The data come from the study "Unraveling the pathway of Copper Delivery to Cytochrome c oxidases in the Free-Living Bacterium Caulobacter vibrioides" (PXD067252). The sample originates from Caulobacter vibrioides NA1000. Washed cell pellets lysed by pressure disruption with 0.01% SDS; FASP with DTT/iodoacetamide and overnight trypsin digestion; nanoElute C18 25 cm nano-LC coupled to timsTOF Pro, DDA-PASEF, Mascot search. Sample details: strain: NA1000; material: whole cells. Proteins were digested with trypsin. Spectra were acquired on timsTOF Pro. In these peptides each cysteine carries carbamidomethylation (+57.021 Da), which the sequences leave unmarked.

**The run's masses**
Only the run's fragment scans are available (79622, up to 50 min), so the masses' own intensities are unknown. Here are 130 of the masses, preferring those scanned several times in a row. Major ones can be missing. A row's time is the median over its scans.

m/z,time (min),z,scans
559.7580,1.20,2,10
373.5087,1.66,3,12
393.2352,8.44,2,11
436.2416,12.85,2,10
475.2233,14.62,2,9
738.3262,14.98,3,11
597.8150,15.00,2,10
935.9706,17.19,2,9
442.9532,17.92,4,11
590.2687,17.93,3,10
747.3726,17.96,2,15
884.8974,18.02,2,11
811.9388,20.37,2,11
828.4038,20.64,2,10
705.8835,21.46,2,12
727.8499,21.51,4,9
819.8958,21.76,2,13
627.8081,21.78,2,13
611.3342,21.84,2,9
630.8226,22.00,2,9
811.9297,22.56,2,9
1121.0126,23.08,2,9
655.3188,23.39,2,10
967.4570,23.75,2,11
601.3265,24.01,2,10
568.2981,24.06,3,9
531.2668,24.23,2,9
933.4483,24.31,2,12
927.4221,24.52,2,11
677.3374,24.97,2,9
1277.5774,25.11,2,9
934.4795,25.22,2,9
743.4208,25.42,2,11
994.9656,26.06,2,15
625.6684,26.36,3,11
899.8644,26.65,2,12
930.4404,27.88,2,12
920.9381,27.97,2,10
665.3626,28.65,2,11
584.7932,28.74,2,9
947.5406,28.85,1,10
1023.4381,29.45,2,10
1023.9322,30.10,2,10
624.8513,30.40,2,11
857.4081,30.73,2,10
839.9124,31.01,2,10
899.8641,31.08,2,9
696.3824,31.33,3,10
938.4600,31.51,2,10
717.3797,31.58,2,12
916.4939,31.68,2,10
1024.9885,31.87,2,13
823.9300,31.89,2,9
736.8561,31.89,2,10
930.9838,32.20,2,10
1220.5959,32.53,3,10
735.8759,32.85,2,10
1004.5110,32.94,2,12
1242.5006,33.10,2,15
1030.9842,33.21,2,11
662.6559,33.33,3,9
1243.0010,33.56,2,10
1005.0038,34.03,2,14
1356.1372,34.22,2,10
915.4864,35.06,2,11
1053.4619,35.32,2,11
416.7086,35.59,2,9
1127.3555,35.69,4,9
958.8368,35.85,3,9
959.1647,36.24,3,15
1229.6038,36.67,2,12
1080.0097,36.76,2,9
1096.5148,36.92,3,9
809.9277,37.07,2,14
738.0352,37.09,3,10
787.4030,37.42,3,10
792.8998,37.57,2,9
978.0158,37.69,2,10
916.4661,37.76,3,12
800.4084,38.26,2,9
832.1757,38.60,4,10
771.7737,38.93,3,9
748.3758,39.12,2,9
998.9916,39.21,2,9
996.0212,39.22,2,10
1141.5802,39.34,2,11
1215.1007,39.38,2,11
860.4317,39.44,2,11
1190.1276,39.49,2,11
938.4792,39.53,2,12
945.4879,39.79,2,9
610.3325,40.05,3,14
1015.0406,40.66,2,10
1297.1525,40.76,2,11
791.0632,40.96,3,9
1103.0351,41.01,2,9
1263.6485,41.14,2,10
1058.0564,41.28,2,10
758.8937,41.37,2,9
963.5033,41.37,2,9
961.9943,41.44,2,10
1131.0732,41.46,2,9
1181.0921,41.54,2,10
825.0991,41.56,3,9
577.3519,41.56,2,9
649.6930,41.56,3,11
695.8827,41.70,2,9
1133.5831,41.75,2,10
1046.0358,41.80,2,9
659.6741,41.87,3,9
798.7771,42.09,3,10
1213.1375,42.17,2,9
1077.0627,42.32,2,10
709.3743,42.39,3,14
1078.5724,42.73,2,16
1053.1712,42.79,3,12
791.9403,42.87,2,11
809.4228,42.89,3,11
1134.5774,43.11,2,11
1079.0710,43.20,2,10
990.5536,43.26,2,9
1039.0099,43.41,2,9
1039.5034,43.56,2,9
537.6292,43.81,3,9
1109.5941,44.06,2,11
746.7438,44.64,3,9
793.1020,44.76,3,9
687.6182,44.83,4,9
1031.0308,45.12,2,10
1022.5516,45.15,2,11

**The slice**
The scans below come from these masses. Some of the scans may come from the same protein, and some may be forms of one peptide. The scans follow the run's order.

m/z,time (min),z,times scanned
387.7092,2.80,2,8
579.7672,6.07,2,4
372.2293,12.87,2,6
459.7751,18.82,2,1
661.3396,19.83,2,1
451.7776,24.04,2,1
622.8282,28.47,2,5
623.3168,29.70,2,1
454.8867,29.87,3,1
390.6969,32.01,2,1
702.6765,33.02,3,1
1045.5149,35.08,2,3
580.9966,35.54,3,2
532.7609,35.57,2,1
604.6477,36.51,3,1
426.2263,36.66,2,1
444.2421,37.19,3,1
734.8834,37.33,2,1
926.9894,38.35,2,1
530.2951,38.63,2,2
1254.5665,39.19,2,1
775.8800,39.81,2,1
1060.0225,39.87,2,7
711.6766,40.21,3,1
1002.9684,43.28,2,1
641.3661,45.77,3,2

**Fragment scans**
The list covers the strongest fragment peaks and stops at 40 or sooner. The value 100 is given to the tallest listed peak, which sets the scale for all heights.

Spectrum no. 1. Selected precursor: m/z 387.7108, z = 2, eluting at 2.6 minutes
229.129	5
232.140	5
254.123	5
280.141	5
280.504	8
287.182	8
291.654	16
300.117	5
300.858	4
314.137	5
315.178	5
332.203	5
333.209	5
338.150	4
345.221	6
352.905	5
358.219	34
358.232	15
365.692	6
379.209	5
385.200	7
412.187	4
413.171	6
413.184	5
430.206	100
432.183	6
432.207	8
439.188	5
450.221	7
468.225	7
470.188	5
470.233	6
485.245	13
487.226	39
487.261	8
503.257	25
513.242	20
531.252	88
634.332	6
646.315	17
Suggested sequence: GRTDTPK
How sure: 75%
Protein: S-(hydroxymethyl)glutathione dehydrogenase (CCNA_02601, A0A0H3CCJ0), if the peptide is right
Fragment matches:
b(3) +GRT 315.178
b(4) +D 430.206
b(5) +T 531.252
b(4)-H2O 412.187
b(4)-NH3 413.184
b(5)-H2O 513.242
a(3) 287.182
a(5) 503.257
internal DTP 314.137

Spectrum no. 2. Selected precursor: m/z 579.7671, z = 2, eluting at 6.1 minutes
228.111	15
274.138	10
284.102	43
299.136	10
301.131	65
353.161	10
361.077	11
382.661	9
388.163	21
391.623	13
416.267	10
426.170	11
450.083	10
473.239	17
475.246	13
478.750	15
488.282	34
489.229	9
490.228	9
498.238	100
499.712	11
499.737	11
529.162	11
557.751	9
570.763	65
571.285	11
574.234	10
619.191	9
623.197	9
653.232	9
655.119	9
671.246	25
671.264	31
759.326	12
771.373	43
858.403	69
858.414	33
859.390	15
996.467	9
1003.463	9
Suggested sequence: YHSANGQPER
How sure: 90%
Protein: Acetylornithine aminotransferase 2 (argD2, Q9A652)
Fragment matches:
y(7) 771.373
y(8) +S 858.403
y(9)++ +H 498.238
b(2) +YH 301.131
b(3) +S 388.163
y(9)-H2O++ 489.229
precursor-H2O++ 570.763

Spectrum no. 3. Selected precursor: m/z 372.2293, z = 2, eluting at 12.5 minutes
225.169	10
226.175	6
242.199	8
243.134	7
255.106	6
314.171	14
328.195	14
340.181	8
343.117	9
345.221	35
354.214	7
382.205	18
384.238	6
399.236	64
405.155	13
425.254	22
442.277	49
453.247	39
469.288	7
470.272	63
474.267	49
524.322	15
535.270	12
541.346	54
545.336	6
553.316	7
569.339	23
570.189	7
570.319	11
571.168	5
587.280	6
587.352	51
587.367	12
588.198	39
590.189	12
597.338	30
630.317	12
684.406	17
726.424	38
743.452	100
Suggested sequence: no confident match

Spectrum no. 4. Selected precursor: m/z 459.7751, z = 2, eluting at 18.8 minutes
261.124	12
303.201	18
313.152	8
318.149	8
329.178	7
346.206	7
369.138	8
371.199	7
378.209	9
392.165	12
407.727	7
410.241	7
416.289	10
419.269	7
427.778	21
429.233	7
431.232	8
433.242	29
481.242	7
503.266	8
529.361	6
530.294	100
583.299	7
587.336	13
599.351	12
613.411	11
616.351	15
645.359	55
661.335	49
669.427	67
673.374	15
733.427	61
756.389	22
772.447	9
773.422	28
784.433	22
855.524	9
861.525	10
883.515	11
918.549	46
Suggested sequence: GKGM(+15.99)LIGVK
How sure: 99%
Protein: Acetylornithine aminotransferase 2 (argD2, Q9A652)
Fragment matches:
y(3) +GVK 303.201
y(4) +I 416.289
y(5) +L 529.361
y(7) +GM(+15.99) 733.427
y(8) +K 861.525
b(5) 503.266
b(6) +I 616.351
b(7) +G 673.374
b(8) +V 772.447
y(7)-CH4SO 669.427
b(8)-NH3++ 378.209
precursor-CH4SO++ 427.778
precursor 918.549
internal GM(+15.99)L 318.149
internal GM(+15.99)LI 431.232

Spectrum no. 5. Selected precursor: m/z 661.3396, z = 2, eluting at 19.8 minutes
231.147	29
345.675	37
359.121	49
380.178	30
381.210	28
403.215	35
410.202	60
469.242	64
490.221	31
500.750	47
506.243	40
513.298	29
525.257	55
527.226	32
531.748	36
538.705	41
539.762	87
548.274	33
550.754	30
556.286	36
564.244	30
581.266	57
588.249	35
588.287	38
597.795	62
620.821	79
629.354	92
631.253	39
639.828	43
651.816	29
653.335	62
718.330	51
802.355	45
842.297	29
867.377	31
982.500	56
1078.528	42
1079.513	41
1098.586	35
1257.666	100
Suggested sequence: KFGM(+15.99)THFVNPK
How sure: 90%
Protein: S-(hydroxymethyl)glutathione dehydrogenase (CCNA_02601, A0A0H3CCJ0)
Fragment matches:
b(5) 581.266
b(6) +H 718.330
b(9) +FVN 1078.528
b(9)++ 539.762
b(10)++ +P 588.287
b(5)-NH3 564.244

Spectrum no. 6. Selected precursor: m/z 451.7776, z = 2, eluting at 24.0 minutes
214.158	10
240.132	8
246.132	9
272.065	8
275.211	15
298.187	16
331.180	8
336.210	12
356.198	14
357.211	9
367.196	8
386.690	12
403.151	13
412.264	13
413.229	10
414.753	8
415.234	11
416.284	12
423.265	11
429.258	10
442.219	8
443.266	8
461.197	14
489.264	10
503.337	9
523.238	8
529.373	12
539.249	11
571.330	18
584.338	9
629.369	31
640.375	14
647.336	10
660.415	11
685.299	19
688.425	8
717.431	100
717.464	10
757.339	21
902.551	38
Relative to scan 4, this peptide measures about 16.00 Da lighter. The peaks in common include scan 4's y(4) and y(5). Shifted by that mass: scan 4's y(7) to 717.431.
Suggested sequence: GKGMLIGVK
How sure: 99%
Protein: Acetylornithine aminotransferase 2 (argD2, Q9A652)
Fragment matches:
y(4) 416.284
y(5) +L 529.373
y(6) +M 660.415
y(7) +G 717.431
y(8)++ +K 423.265
y(8)-NH3++ 414.753
precursor-NH3++ 443.266
precursor 902.551
internal GMLI 415.234

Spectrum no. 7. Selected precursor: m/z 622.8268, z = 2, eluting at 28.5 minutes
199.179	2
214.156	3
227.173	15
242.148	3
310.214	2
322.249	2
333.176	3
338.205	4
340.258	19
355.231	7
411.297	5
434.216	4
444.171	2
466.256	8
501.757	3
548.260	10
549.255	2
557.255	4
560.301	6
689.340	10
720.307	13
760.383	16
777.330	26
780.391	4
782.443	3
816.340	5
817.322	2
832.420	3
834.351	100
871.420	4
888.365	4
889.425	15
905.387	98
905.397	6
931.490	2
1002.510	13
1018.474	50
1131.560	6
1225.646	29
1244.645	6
Suggested sequence: LLIAGGGDNCVR
How sure: 99%
Protein: Acetylornithine aminotransferase 2 (argD2, Q9A652)
Fragment matches:
y(3) +CVR 434.216
y(4) +N 548.260
y(6) +GD 720.307
y(7) +G 777.330
y(8) +G 834.351
y(9) +A 905.387
y(10) +I 1018.474
y(11) +L 1131.560
b(2) +LL 227.173
b(3) +I 340.258
b(4) +A 411.297
y(8)-H2O 816.340
y(8)-NH3 817.322
y(9)-NH3 888.365
b(3)-H2O 322.249
a(2) 199.179
precursor 1244.645
Further peaks fit a co-eluting peptide: QLIEAENIDAK, 2+, precursor 622.33. Ions: b(2) 242.148, y(3) 333.176, b(3) 355.231, y(5) 560.301, y(6) 689.340, y(7) 760.383, y(8) 889.425, y(9) 1002.510

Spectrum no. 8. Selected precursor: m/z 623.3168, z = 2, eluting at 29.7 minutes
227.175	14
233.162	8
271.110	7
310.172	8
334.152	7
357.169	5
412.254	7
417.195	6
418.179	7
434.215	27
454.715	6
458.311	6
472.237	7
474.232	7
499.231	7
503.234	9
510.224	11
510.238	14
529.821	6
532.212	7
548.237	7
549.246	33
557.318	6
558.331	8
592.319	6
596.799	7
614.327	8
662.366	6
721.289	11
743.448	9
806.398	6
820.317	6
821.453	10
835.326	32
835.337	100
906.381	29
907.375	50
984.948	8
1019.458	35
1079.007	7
Compared with scan 7, the neutral mass is about 0.98 Da heavier. Recurring here: scan 7's b(2) and y(3). Shifted by that mass: scan 7's y(4) to 549.246, y(6) to 721.289, y(8) to 835.337, y(9) to 906.381, y(10) to 1019.458.
Suggested sequence: LLIAGGGDN(+0.98)CVR
How sure: 99%
Protein: Acetylornithine aminotransferase 2 (argD2, Q9A652)
Fragment matches:
y(3) +CVR 434.215
y(4) +N(+0.98) 549.246
y(6) +GD 721.289
y(8) +GG 835.337
y(8)++ 418.179
y(9) +A 906.381
y(10) +I 1019.458
y(10)++ 510.238
b(2) +LL 227.175
y(3)-NH3 417.195
y(4)-NH3 532.212

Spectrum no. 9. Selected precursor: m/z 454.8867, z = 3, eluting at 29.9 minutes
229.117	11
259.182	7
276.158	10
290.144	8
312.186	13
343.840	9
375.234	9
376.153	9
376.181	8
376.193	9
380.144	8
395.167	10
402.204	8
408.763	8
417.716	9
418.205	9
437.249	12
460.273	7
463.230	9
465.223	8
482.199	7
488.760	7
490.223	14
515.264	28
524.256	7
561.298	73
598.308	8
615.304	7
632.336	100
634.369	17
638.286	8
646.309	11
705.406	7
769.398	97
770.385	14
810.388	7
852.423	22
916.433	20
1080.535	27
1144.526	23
Suggested sequence: AFDLM(+15.99)HAGESIR
How sure: 99%
Protein: S-(hydroxymethyl)glutathione dehydrogenase (CCNA_02601, A0A0H3CCJ0)
Fragment matches:
y(3) +SIR 375.234
y(5) +GE 561.298
y(6) +A 632.336
y(7) +H 769.398
y(8) +M(+15.99) 916.433
y(9)++ +L 515.264
y(9)+++ 343.840
y(10) +D 1144.526
y(11)++ +F 646.309
y(6)-NH3 615.304
y(7)-H2O++ 376.193
internal DL 229.117
internal DLM(+15.99) 376.153
internal HAGE 395.167

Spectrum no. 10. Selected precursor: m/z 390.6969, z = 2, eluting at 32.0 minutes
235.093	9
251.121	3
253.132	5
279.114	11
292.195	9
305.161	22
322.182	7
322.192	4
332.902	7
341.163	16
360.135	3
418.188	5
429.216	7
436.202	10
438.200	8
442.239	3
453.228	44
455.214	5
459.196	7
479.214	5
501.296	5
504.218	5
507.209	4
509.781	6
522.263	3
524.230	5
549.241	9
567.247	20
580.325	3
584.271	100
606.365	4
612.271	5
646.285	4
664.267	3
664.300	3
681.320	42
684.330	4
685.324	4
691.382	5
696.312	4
Suggested sequence: no confident match

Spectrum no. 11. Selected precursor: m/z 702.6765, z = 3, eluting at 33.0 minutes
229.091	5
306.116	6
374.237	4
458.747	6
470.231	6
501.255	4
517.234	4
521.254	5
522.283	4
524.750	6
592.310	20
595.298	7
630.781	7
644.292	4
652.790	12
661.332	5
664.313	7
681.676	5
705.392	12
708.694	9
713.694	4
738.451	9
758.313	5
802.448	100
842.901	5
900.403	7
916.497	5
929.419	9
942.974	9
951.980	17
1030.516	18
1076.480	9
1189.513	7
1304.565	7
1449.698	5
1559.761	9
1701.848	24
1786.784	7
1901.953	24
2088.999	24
Suggested sequence: GM(+15.99)TVAAHGSTFGGNPLAM(+15.99)AVGK
How sure: 99%
Protein: Acetylornithine aminotransferase 2 (argD2, Q9A652)
Fragment matches:
y(4) 374.237
y(6) +AM(+15.99) 592.310
y(7) +L 705.392
y(8) +P 802.448
y(9) +N 916.497
y(9)++ 458.747
y(11) +GG 1030.516
y(16) 1559.761
y(18) +AA 1701.848
y(20) +TV 1901.953
b(3) +GM(+15.99)T 306.116
b(10) 929.419
b(11) +F 1076.480
b(14) +GGN 1304.565
b(14)++ 652.790
y(8)-CH4SO 738.451
y(18)-NH3++ 842.901
y(20)-NH3++ 942.974
b(19)-NH3 1786.784
internal GGN 229.091

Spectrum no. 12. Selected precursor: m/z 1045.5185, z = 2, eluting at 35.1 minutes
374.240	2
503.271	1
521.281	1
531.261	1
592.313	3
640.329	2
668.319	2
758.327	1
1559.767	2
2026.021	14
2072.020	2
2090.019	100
Against scan 11, this peptide measures about 15.99 Da lighter. The peaks in common include scan 11's y(4), y(6) and y(16).
Suggested sequence: GMTVAAHGSTFGGNPLAM(+15.99)AVGK
How sure: 60%
Protein: Acetylornithine aminotransferase 2 (argD2, Q9A652), if the peptide is right
Fragment matches:
y(4) 374.240
y(5) +M(+15.99) 521.281
y(6) +A 592.313
y(16) 1559.767
b(6) 531.261
b(7) +H 668.319
a(7) 640.329
precursor 2090.019

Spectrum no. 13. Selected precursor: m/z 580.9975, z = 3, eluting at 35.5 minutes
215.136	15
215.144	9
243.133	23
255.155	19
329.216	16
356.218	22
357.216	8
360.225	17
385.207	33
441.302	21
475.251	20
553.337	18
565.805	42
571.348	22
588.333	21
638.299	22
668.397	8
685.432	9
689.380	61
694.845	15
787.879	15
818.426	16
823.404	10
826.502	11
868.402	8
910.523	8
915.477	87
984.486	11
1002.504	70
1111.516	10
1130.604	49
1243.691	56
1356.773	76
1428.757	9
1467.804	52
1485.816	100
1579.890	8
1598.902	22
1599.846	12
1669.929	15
Suggested sequence: AALEIIKSPETLDNVK
How sure: 99%
Protein: Acetylornithine aminotransferase 2 (argD2, Q9A652)
Fragment matches:
y(3) +NVK 360.225
y(4) +D 475.251
y(5) +L 588.333
y(6) +T 689.380
y(7) +E 818.426
y(8) +P 915.477
y(9) +S 1002.504
y(10) +K 1130.604
y(10)++ 565.805
y(11) +I 1243.691
y(12) +I 1356.773
y(13) +E 1485.816
y(14) +L 1598.902
y(15) +A 1669.929
b(4) 385.207
b(8) 826.502
y(9)-H2O 984.486
y(13)-H2O 1467.804
internal LE 243.133
internal IKS 329.216
internal LEI 356.218

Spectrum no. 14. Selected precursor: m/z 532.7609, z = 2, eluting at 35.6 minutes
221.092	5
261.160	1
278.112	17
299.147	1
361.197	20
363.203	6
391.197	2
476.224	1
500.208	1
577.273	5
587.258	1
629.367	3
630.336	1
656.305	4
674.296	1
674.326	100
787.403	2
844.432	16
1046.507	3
Suggested sequence: GYGLPTDWR
How sure: 99%
Protein: DUF1353 domain-containing protein (CCNA_00218, A0A0H3C324)
Fragment matches:
y(2) +WR 361.197
y(3) +D 476.224
y(4) +T 577.273
y(5) +P 674.326
y(6) +L 787.403
y(7) +G 844.432
b(2) +GY 221.092
b(3) +G 278.112
b(4) +L 391.197
a(4) 363.203

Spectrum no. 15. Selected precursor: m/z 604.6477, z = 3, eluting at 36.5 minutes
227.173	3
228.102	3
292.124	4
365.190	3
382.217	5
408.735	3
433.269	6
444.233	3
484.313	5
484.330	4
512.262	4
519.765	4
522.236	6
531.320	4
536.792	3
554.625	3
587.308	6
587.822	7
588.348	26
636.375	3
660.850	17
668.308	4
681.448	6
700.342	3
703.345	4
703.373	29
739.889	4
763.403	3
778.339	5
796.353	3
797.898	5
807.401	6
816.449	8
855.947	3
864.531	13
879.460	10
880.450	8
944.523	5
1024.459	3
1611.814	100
Suggested sequence: TVSGFFTQQLN(+0.98)GLKDR
How sure: 99%
Protein: Acetylornithine aminotransferase 2 (argD2, Q9A652)
Fragment matches:
y(4) 531.320
y(5) +G 588.348
y(6) +N(+0.98) 703.373
y(7) +L 816.449
y(7)++ 408.735
y(8) +Q 944.523
y(9)++ +Q 536.792
y(10)++ +T 587.308
y(11)++ +F 660.850
y(14) +SGF 1611.814
y(15)++ +V 855.947
y(14)-NH3++ 797.898

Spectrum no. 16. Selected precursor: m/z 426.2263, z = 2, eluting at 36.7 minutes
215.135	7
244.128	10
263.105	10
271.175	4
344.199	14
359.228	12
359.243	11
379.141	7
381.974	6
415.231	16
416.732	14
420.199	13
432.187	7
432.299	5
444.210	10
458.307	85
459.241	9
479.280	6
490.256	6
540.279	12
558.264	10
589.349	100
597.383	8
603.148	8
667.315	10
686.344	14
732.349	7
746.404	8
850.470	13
Suggested sequence: DFMVLAR
How sure: 95%
Protein: Acetylornithine aminotransferase 2 (argD2, Q9A652)
Fragment matches:
y(3) +LAR 359.243
y(4) +V 458.307
y(5) +M 589.349
b(2) +DF 263.105
internal MVL 344.199

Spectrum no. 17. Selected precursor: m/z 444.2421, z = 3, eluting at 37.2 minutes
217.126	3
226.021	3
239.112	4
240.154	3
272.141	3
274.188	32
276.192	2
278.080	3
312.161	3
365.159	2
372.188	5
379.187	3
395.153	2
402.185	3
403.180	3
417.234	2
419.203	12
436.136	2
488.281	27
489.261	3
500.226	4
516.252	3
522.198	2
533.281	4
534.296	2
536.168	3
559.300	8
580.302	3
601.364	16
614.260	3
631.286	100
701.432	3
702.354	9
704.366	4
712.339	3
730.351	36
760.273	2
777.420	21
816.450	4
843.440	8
Suggested sequence: DRFPDVIVDVR
How sure: 99%
Protein: Acetylornithine aminotransferase 2 (argD2, Q9A652)
Fragment matches:
y(2) +VR 274.188
y(4) +VD 488.281
y(5) +I 601.364
b(3) +DRF 419.203
b(4) +P 516.252
b(5) +D 631.286
b(6) +V 730.351
b(7) +I 843.440
y(3)-NH3 372.188
b(3)-NH3 402.185
b(5)-NH3 614.260
b(6)-H2O 712.339
a(6) 702.354

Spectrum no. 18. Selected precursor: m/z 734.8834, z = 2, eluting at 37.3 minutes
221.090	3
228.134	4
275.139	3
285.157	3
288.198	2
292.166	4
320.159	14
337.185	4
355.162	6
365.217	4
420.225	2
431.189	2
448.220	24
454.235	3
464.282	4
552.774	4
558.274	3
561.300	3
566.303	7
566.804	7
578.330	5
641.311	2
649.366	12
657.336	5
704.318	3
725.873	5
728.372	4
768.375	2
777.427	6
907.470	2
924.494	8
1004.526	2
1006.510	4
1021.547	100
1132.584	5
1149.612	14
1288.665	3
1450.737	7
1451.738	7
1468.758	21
Suggested sequence: YGVQPFQANVAFK
How sure: 99%
Protein: DUF1353 domain-containing protein (CCNA_00218, A0A0H3C324)
Fragment matches:
y(3) +AFK 365.217
y(4) +V 464.282
y(5) +N 578.330
y(6) +A 649.366
y(7) +Q 777.427
y(8) +F 924.494
y(9) +P 1021.547
y(10) +Q 1149.612
b(2) +YG 221.090
b(3) +V 320.159
b(4) +Q 448.220
y(5)-NH3 561.300
y(8)-NH3 907.470
y(8)-NH3++ 454.235
y(9)-NH3 1004.526
y(10)-NH3 1132.584
y(12)-NH3 1288.665
b(4)-NH3 431.189
a(3) 292.166
a(4) 420.225
precursor-H2O++ 725.873
precursor 1468.758
internal VQ 228.134
internal GVQ 285.157
internal PFQANV 657.336

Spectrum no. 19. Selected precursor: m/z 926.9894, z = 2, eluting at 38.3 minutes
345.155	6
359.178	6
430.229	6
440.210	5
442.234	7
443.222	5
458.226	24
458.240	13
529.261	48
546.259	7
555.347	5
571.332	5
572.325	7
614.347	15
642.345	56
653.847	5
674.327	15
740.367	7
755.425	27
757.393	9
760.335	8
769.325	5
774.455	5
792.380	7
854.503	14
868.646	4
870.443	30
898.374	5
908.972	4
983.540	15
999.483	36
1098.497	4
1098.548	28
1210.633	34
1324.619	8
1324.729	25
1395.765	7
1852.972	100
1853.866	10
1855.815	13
Suggested sequence: SPTTAAIIVEPVQGEGGAR
How sure: 90%
Protein: Acetylornithine aminotransferase 2 (argD2, Q9A652)
Fragment matches:
y(6) 546.259
y(7) +Q 674.327
y(9) +PV 870.443
y(10) +E 999.483
y(11) +V 1098.548
y(13) +II 1324.729
y(14) +A 1395.765
b(5) 458.226
b(6) +A 529.261
b(7) +I 642.345
b(8) +I 755.425
b(9) +V 854.503
b(10) +E 983.540
y(13)-H2O++ 653.847
b(5)-H2O 440.210
a(5) 430.229
a(7) 614.347
precursor 1852.972

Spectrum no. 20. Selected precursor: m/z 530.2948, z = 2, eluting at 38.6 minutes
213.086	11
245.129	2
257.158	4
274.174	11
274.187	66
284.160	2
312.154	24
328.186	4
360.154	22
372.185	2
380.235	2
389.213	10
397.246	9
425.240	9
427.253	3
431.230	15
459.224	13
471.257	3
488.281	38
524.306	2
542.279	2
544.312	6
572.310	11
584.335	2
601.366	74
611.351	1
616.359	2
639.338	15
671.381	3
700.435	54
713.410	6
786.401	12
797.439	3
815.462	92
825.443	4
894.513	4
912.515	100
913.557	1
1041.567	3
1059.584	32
Relative to scan 17, the neutral mass is about 271.13 Da lighter. The peaks in common include that scan's y(2), y(4) and y(5). Moved by the same mass: that scan's b(4) to 245.129 (b(2) here), b(5) to 360.154 (b(3) here), b(6) to 459.224 (b(4) here), b(7) to 572.310 (b(5) here).
Suggested sequence: FPDVIVDVR
How sure: 99%
Protein: Acetylornithine aminotransferase 2 (argD2, Q9A652)
Fragment matches:
y(2) +VR 274.187
y(3) +D 389.213
y(4) +V 488.281
y(5) +I 601.366
y(6) +V 700.435
y(7) +D 815.462
y(8) +P 912.515
b(2) +FP 245.129
b(3) +D 360.154
b(4) +V 459.224
b(5) +I 572.310
b(6) +V 671.381
b(7) +D 786.401
y(2)-NH3 257.158
y(3)-NH3 372.185
y(4)-NH3 471.257
y(5)-NH3 584.335
y(8)-H2O 894.513
a(4) 431.230
a(5) 544.312
precursor 1059.584
internal PD 213.086
internal PDV 312.154
internal DVI 328.186
internal PDVI 425.240
internal DVIV 427.253
internal PDVIV 524.306
internal PDVIVD 639.338

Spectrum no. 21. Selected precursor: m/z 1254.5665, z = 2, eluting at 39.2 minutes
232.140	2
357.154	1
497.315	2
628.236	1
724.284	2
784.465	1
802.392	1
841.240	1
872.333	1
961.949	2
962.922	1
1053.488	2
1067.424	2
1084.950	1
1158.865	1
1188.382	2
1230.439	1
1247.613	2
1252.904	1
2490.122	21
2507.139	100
Suggested sequence: QLCDEHGVLLIYDEVQCGM(+15.99)GR
How sure: 60%
Protein: Acetylornithine aminotransferase 2 (argD2, Q9A652), if the peptide is right
Fragment matches:
y(2) +GR 232.140
y(6) 724.284
y(9) +DEV 1067.424
b(5)-H2O 628.236

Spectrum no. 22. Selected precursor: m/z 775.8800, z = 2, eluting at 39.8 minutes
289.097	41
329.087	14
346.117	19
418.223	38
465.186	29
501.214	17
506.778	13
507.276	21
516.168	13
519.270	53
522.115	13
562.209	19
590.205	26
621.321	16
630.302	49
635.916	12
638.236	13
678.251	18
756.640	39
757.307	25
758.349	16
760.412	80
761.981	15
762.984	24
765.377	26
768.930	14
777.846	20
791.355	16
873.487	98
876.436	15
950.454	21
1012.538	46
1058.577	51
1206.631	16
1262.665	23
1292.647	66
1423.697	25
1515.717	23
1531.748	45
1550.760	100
Suggested sequence: CQGFNALIQTGWR
How sure: 99%
Protein: DUF1353 domain-containing protein (CCNA_00218, A0A0H3C324)
Fragment matches:
y(3) +GWR 418.223
y(4) +T 519.270
y(6) +IQ 760.412
y(7) +L 873.487
y(9) +NA 1058.577
y(11) +GF 1262.665
b(2) +CQ 289.097
b(3) +G 346.117
b(7) 791.355
y(5)-NH3 630.302
b(3)-NH3 329.087
b(5)-NH3 590.205
precursor 1550.760

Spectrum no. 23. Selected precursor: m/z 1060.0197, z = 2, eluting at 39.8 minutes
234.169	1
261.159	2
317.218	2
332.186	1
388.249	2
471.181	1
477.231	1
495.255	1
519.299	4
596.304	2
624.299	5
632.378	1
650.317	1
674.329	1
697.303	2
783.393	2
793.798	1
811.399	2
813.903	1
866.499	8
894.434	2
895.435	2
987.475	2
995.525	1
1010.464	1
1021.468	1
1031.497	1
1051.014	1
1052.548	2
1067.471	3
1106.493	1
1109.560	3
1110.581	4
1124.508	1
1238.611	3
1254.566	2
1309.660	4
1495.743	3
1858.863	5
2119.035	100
Suggested sequence: LFAYEWAEGGEPHIMAVAK
How sure: 99%
Protein: Acetylornithine aminotransferase 2 (argD2, Q9A652)
Fragment matches:
y(3) +VAK 317.218
y(4) +A 388.249
y(5) +M 519.299
y(6) +I 632.378
y(8) +PH 866.499
y(9) +E 995.525
y(10) +G 1052.548
y(11) +G 1109.560
y(12) +E 1238.611
y(13) +A 1309.660
y(14) +W 1495.743
y(16)++ +YE 894.434
y(17) +A 1858.863
b(2) +LF 261.159
b(4) +AY 495.255
b(5) +E 624.299
b(8) +WAE 1010.464
b(9) +G 1067.471
b(10) +G 1124.508
b(10)-H2O 1106.493
a(5) 596.304
precursor-H2O++ 1051.014
precursor 2119.035

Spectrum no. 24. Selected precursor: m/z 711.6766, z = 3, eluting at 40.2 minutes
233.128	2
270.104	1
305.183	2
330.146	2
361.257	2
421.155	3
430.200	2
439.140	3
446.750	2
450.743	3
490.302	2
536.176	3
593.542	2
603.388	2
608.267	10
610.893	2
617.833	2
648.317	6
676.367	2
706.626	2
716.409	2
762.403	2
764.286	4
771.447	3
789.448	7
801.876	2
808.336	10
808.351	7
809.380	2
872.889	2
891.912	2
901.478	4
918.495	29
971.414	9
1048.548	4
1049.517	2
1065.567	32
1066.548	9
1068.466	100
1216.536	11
Suggested sequence: KLFTLDAEFPYCDVETGK
How sure: 99%
Protein: DUF1353 domain-containing protein (CCNA_00218, A0A0H3C324)
Fragment matches:
y(3) +TGK 305.183
y(6) +DVE 648.317
y(7) +C 808.351
y(8) +Y 971.414
y(9) +P 1068.466
y(10)++ +F 608.267
y(15)++ 872.889
b(4) 490.302
b(5) +L 603.388
b(7) +DA 789.448
b(8) +E 918.495
b(9) +F 1065.567
b(7)-H2O 771.447
b(8)-NH3 901.478
b(8)-H2O++ 450.743
b(9)-NH3 1048.548
a(3) 361.257
internal PYC 421.155

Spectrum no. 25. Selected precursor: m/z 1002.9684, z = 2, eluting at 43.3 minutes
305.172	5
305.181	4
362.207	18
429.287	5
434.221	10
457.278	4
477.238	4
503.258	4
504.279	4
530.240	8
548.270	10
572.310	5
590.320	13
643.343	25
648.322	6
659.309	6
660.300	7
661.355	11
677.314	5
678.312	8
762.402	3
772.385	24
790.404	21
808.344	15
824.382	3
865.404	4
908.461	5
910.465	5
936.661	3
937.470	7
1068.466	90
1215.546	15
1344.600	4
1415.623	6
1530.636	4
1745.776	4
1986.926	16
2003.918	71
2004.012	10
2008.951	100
Against scan 24, this peptide measures about 128.09 Da lighter. Shared peaks include that scan's y(3), y(6), y(7) and y(9). Moved by the same mass: that scan's b(4) to 362.207 (b(3) here), b(7) to 661.355 (b(6) here), b(8) to 790.404 (b(7) here), b(9) to 937.470 (b(8) here).
Suggested sequence: LFTLDAEFPYCDVETGK
How sure: 99%
Protein: DUF1353 domain-containing protein (CCNA_00218, A0A0H3C324)
Fragment matches:
y(3) +TGK 305.181
y(4) +E 434.221
y(6) +DV 648.322
y(7) +C 808.344
y(9) +PY 1068.466
y(10) +F 1215.546
y(11) +E 1344.600
y(12) +A 1415.623
y(13) +D 1530.636
b(3) +LFT 362.207
b(5) +LD 590.320
b(6) +A 661.355
b(7) +E 790.404
b(8) +F 937.470
b(4)-H2O 457.278
b(5)-H2O 572.310
b(6)-H2O 643.343
b(7)-H2O 772.385
a(7) 762.402
internal FTLD 477.238

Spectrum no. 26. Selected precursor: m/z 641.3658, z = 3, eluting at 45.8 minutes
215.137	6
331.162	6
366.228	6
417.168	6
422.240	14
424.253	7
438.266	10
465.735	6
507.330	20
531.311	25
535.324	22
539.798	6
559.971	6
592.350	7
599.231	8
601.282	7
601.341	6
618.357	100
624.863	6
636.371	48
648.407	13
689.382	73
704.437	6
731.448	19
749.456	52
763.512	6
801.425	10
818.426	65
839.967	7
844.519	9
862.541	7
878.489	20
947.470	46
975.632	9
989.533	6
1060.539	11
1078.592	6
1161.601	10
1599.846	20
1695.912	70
Suggested sequence: LLPPLNLTIEEASEAIAK
How sure: 98%
Protein: Acetylornithine aminotransferase 2 (argD2, Q9A652)
Fragment matches:
y(5) 531.311
y(7) +AS 689.382
y(8) +E 818.426
y(9) +E 947.470
y(10) +I 1060.539
y(11) +T 1161.601
y(16) 1695.912
b(6) 648.407
b(8) +LT 862.541
b(9) +I 975.632
b(8)-H2O 844.519
internal LT 215.137
internal PPLN 422.240
internal PPLNL 535.324
internal PPLNLT 636.371

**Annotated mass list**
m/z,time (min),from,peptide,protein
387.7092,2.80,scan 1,GRTDTPK (uncertain),"S-(hydroxymethyl)glutathione dehydrogenase (A0A0H3CCJ0), if the peptide is right"
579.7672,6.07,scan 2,YHSANGQPER,argD2
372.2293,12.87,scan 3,unknown,-
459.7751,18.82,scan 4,GKGM(+15.99)LIGVK,argD2
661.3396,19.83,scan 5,KFGM(+15.99)THFVNPK,S-(hydroxymethyl)glutathione dehydrogenase (A0A0H3CCJ0)
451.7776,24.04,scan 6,GKGMLIGVK,argD2
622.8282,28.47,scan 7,LLIAGGGDNCVR,argD2
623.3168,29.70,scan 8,LLIAGGGDN(+0.98)CVR,argD2
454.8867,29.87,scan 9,AFDLM(+15.99)HAGESIR,S-(hydroxymethyl)glutathione dehydrogenase (A0A0H3CCJ0)
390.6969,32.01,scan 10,unknown,-
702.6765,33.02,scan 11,GM(+15.99)TVAAHGSTFGGNPLAM(+15.99)AVGK,argD2
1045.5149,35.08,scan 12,GMTVAAHGSTFGGNPLAM(+15.99)AVGK (uncertain),"argD2, if the peptide is right"
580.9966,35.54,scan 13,AALEIIKSPETLDNVK,argD2
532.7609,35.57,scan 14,GYGLPTDWR,DUF1353 domain-containing protein (A0A0H3C324)
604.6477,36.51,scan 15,TVSGFFTQQLN(+0.98)GLKDR,argD2
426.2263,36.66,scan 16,DFMVLAR,argD2
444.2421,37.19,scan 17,DRFPDVIVDVR,argD2
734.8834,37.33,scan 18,YGVQPFQANVAFK,DUF1353 domain-containing protein (A0A0H3C324)
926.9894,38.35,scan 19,SPTTAAIIVEPVQGEGGAR,argD2
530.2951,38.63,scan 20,FPDVIVDVR,argD2
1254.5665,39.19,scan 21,QLCDEHGVLLIYDEVQCGM(+15.99)GR (uncertain),"argD2, if the peptide is right"
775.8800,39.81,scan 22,CQGFNALIQTGWR,DUF1353 domain-containing protein (A0A0H3C324)
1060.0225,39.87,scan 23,LFAYEWAEGGEPHIMAVAK,argD2
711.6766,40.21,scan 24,KLFTLDAEFPYCDVETGK,DUF1353 domain-containing protein (A0A0H3C324)
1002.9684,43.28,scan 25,LFTLDAEFPYCDVETGK,DUF1353 domain-containing protein (A0A0H3C324)
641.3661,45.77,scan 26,LLPPLNLTIEEASEAIAK,argD2

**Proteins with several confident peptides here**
- Scans 2, 4, 6, 7, 8, 11, 13, 15, 16, 17, 19, 20, 23 and 26: 12 peptides of Acetylornithine aminotransferase 2 (argD2, Q9A652). These scans cover residues 119-128, 182-200, 236-254, 274-345, 352-358 and 362-391 of its 405 residues. Scans 12 and 21 may belong here too.
- Scans 5 and 9: 2 peptides of S-(hydroxymethyl)glutathione dehydrogenase (CCNA_02601, A0A0H3CCJ0). These scans cover residues 229-239 and 353-364 of its 369 residues. Scan 1 may belong here too.
- Scans 14, 18, 22, 24 and 25: 5 peptides of DUF1353 domain-containing protein (CCNA_00218, A0A0H3C324). These scans cover residues 62-79, 141-153, 162-170 and 199-211 of its 248 residues.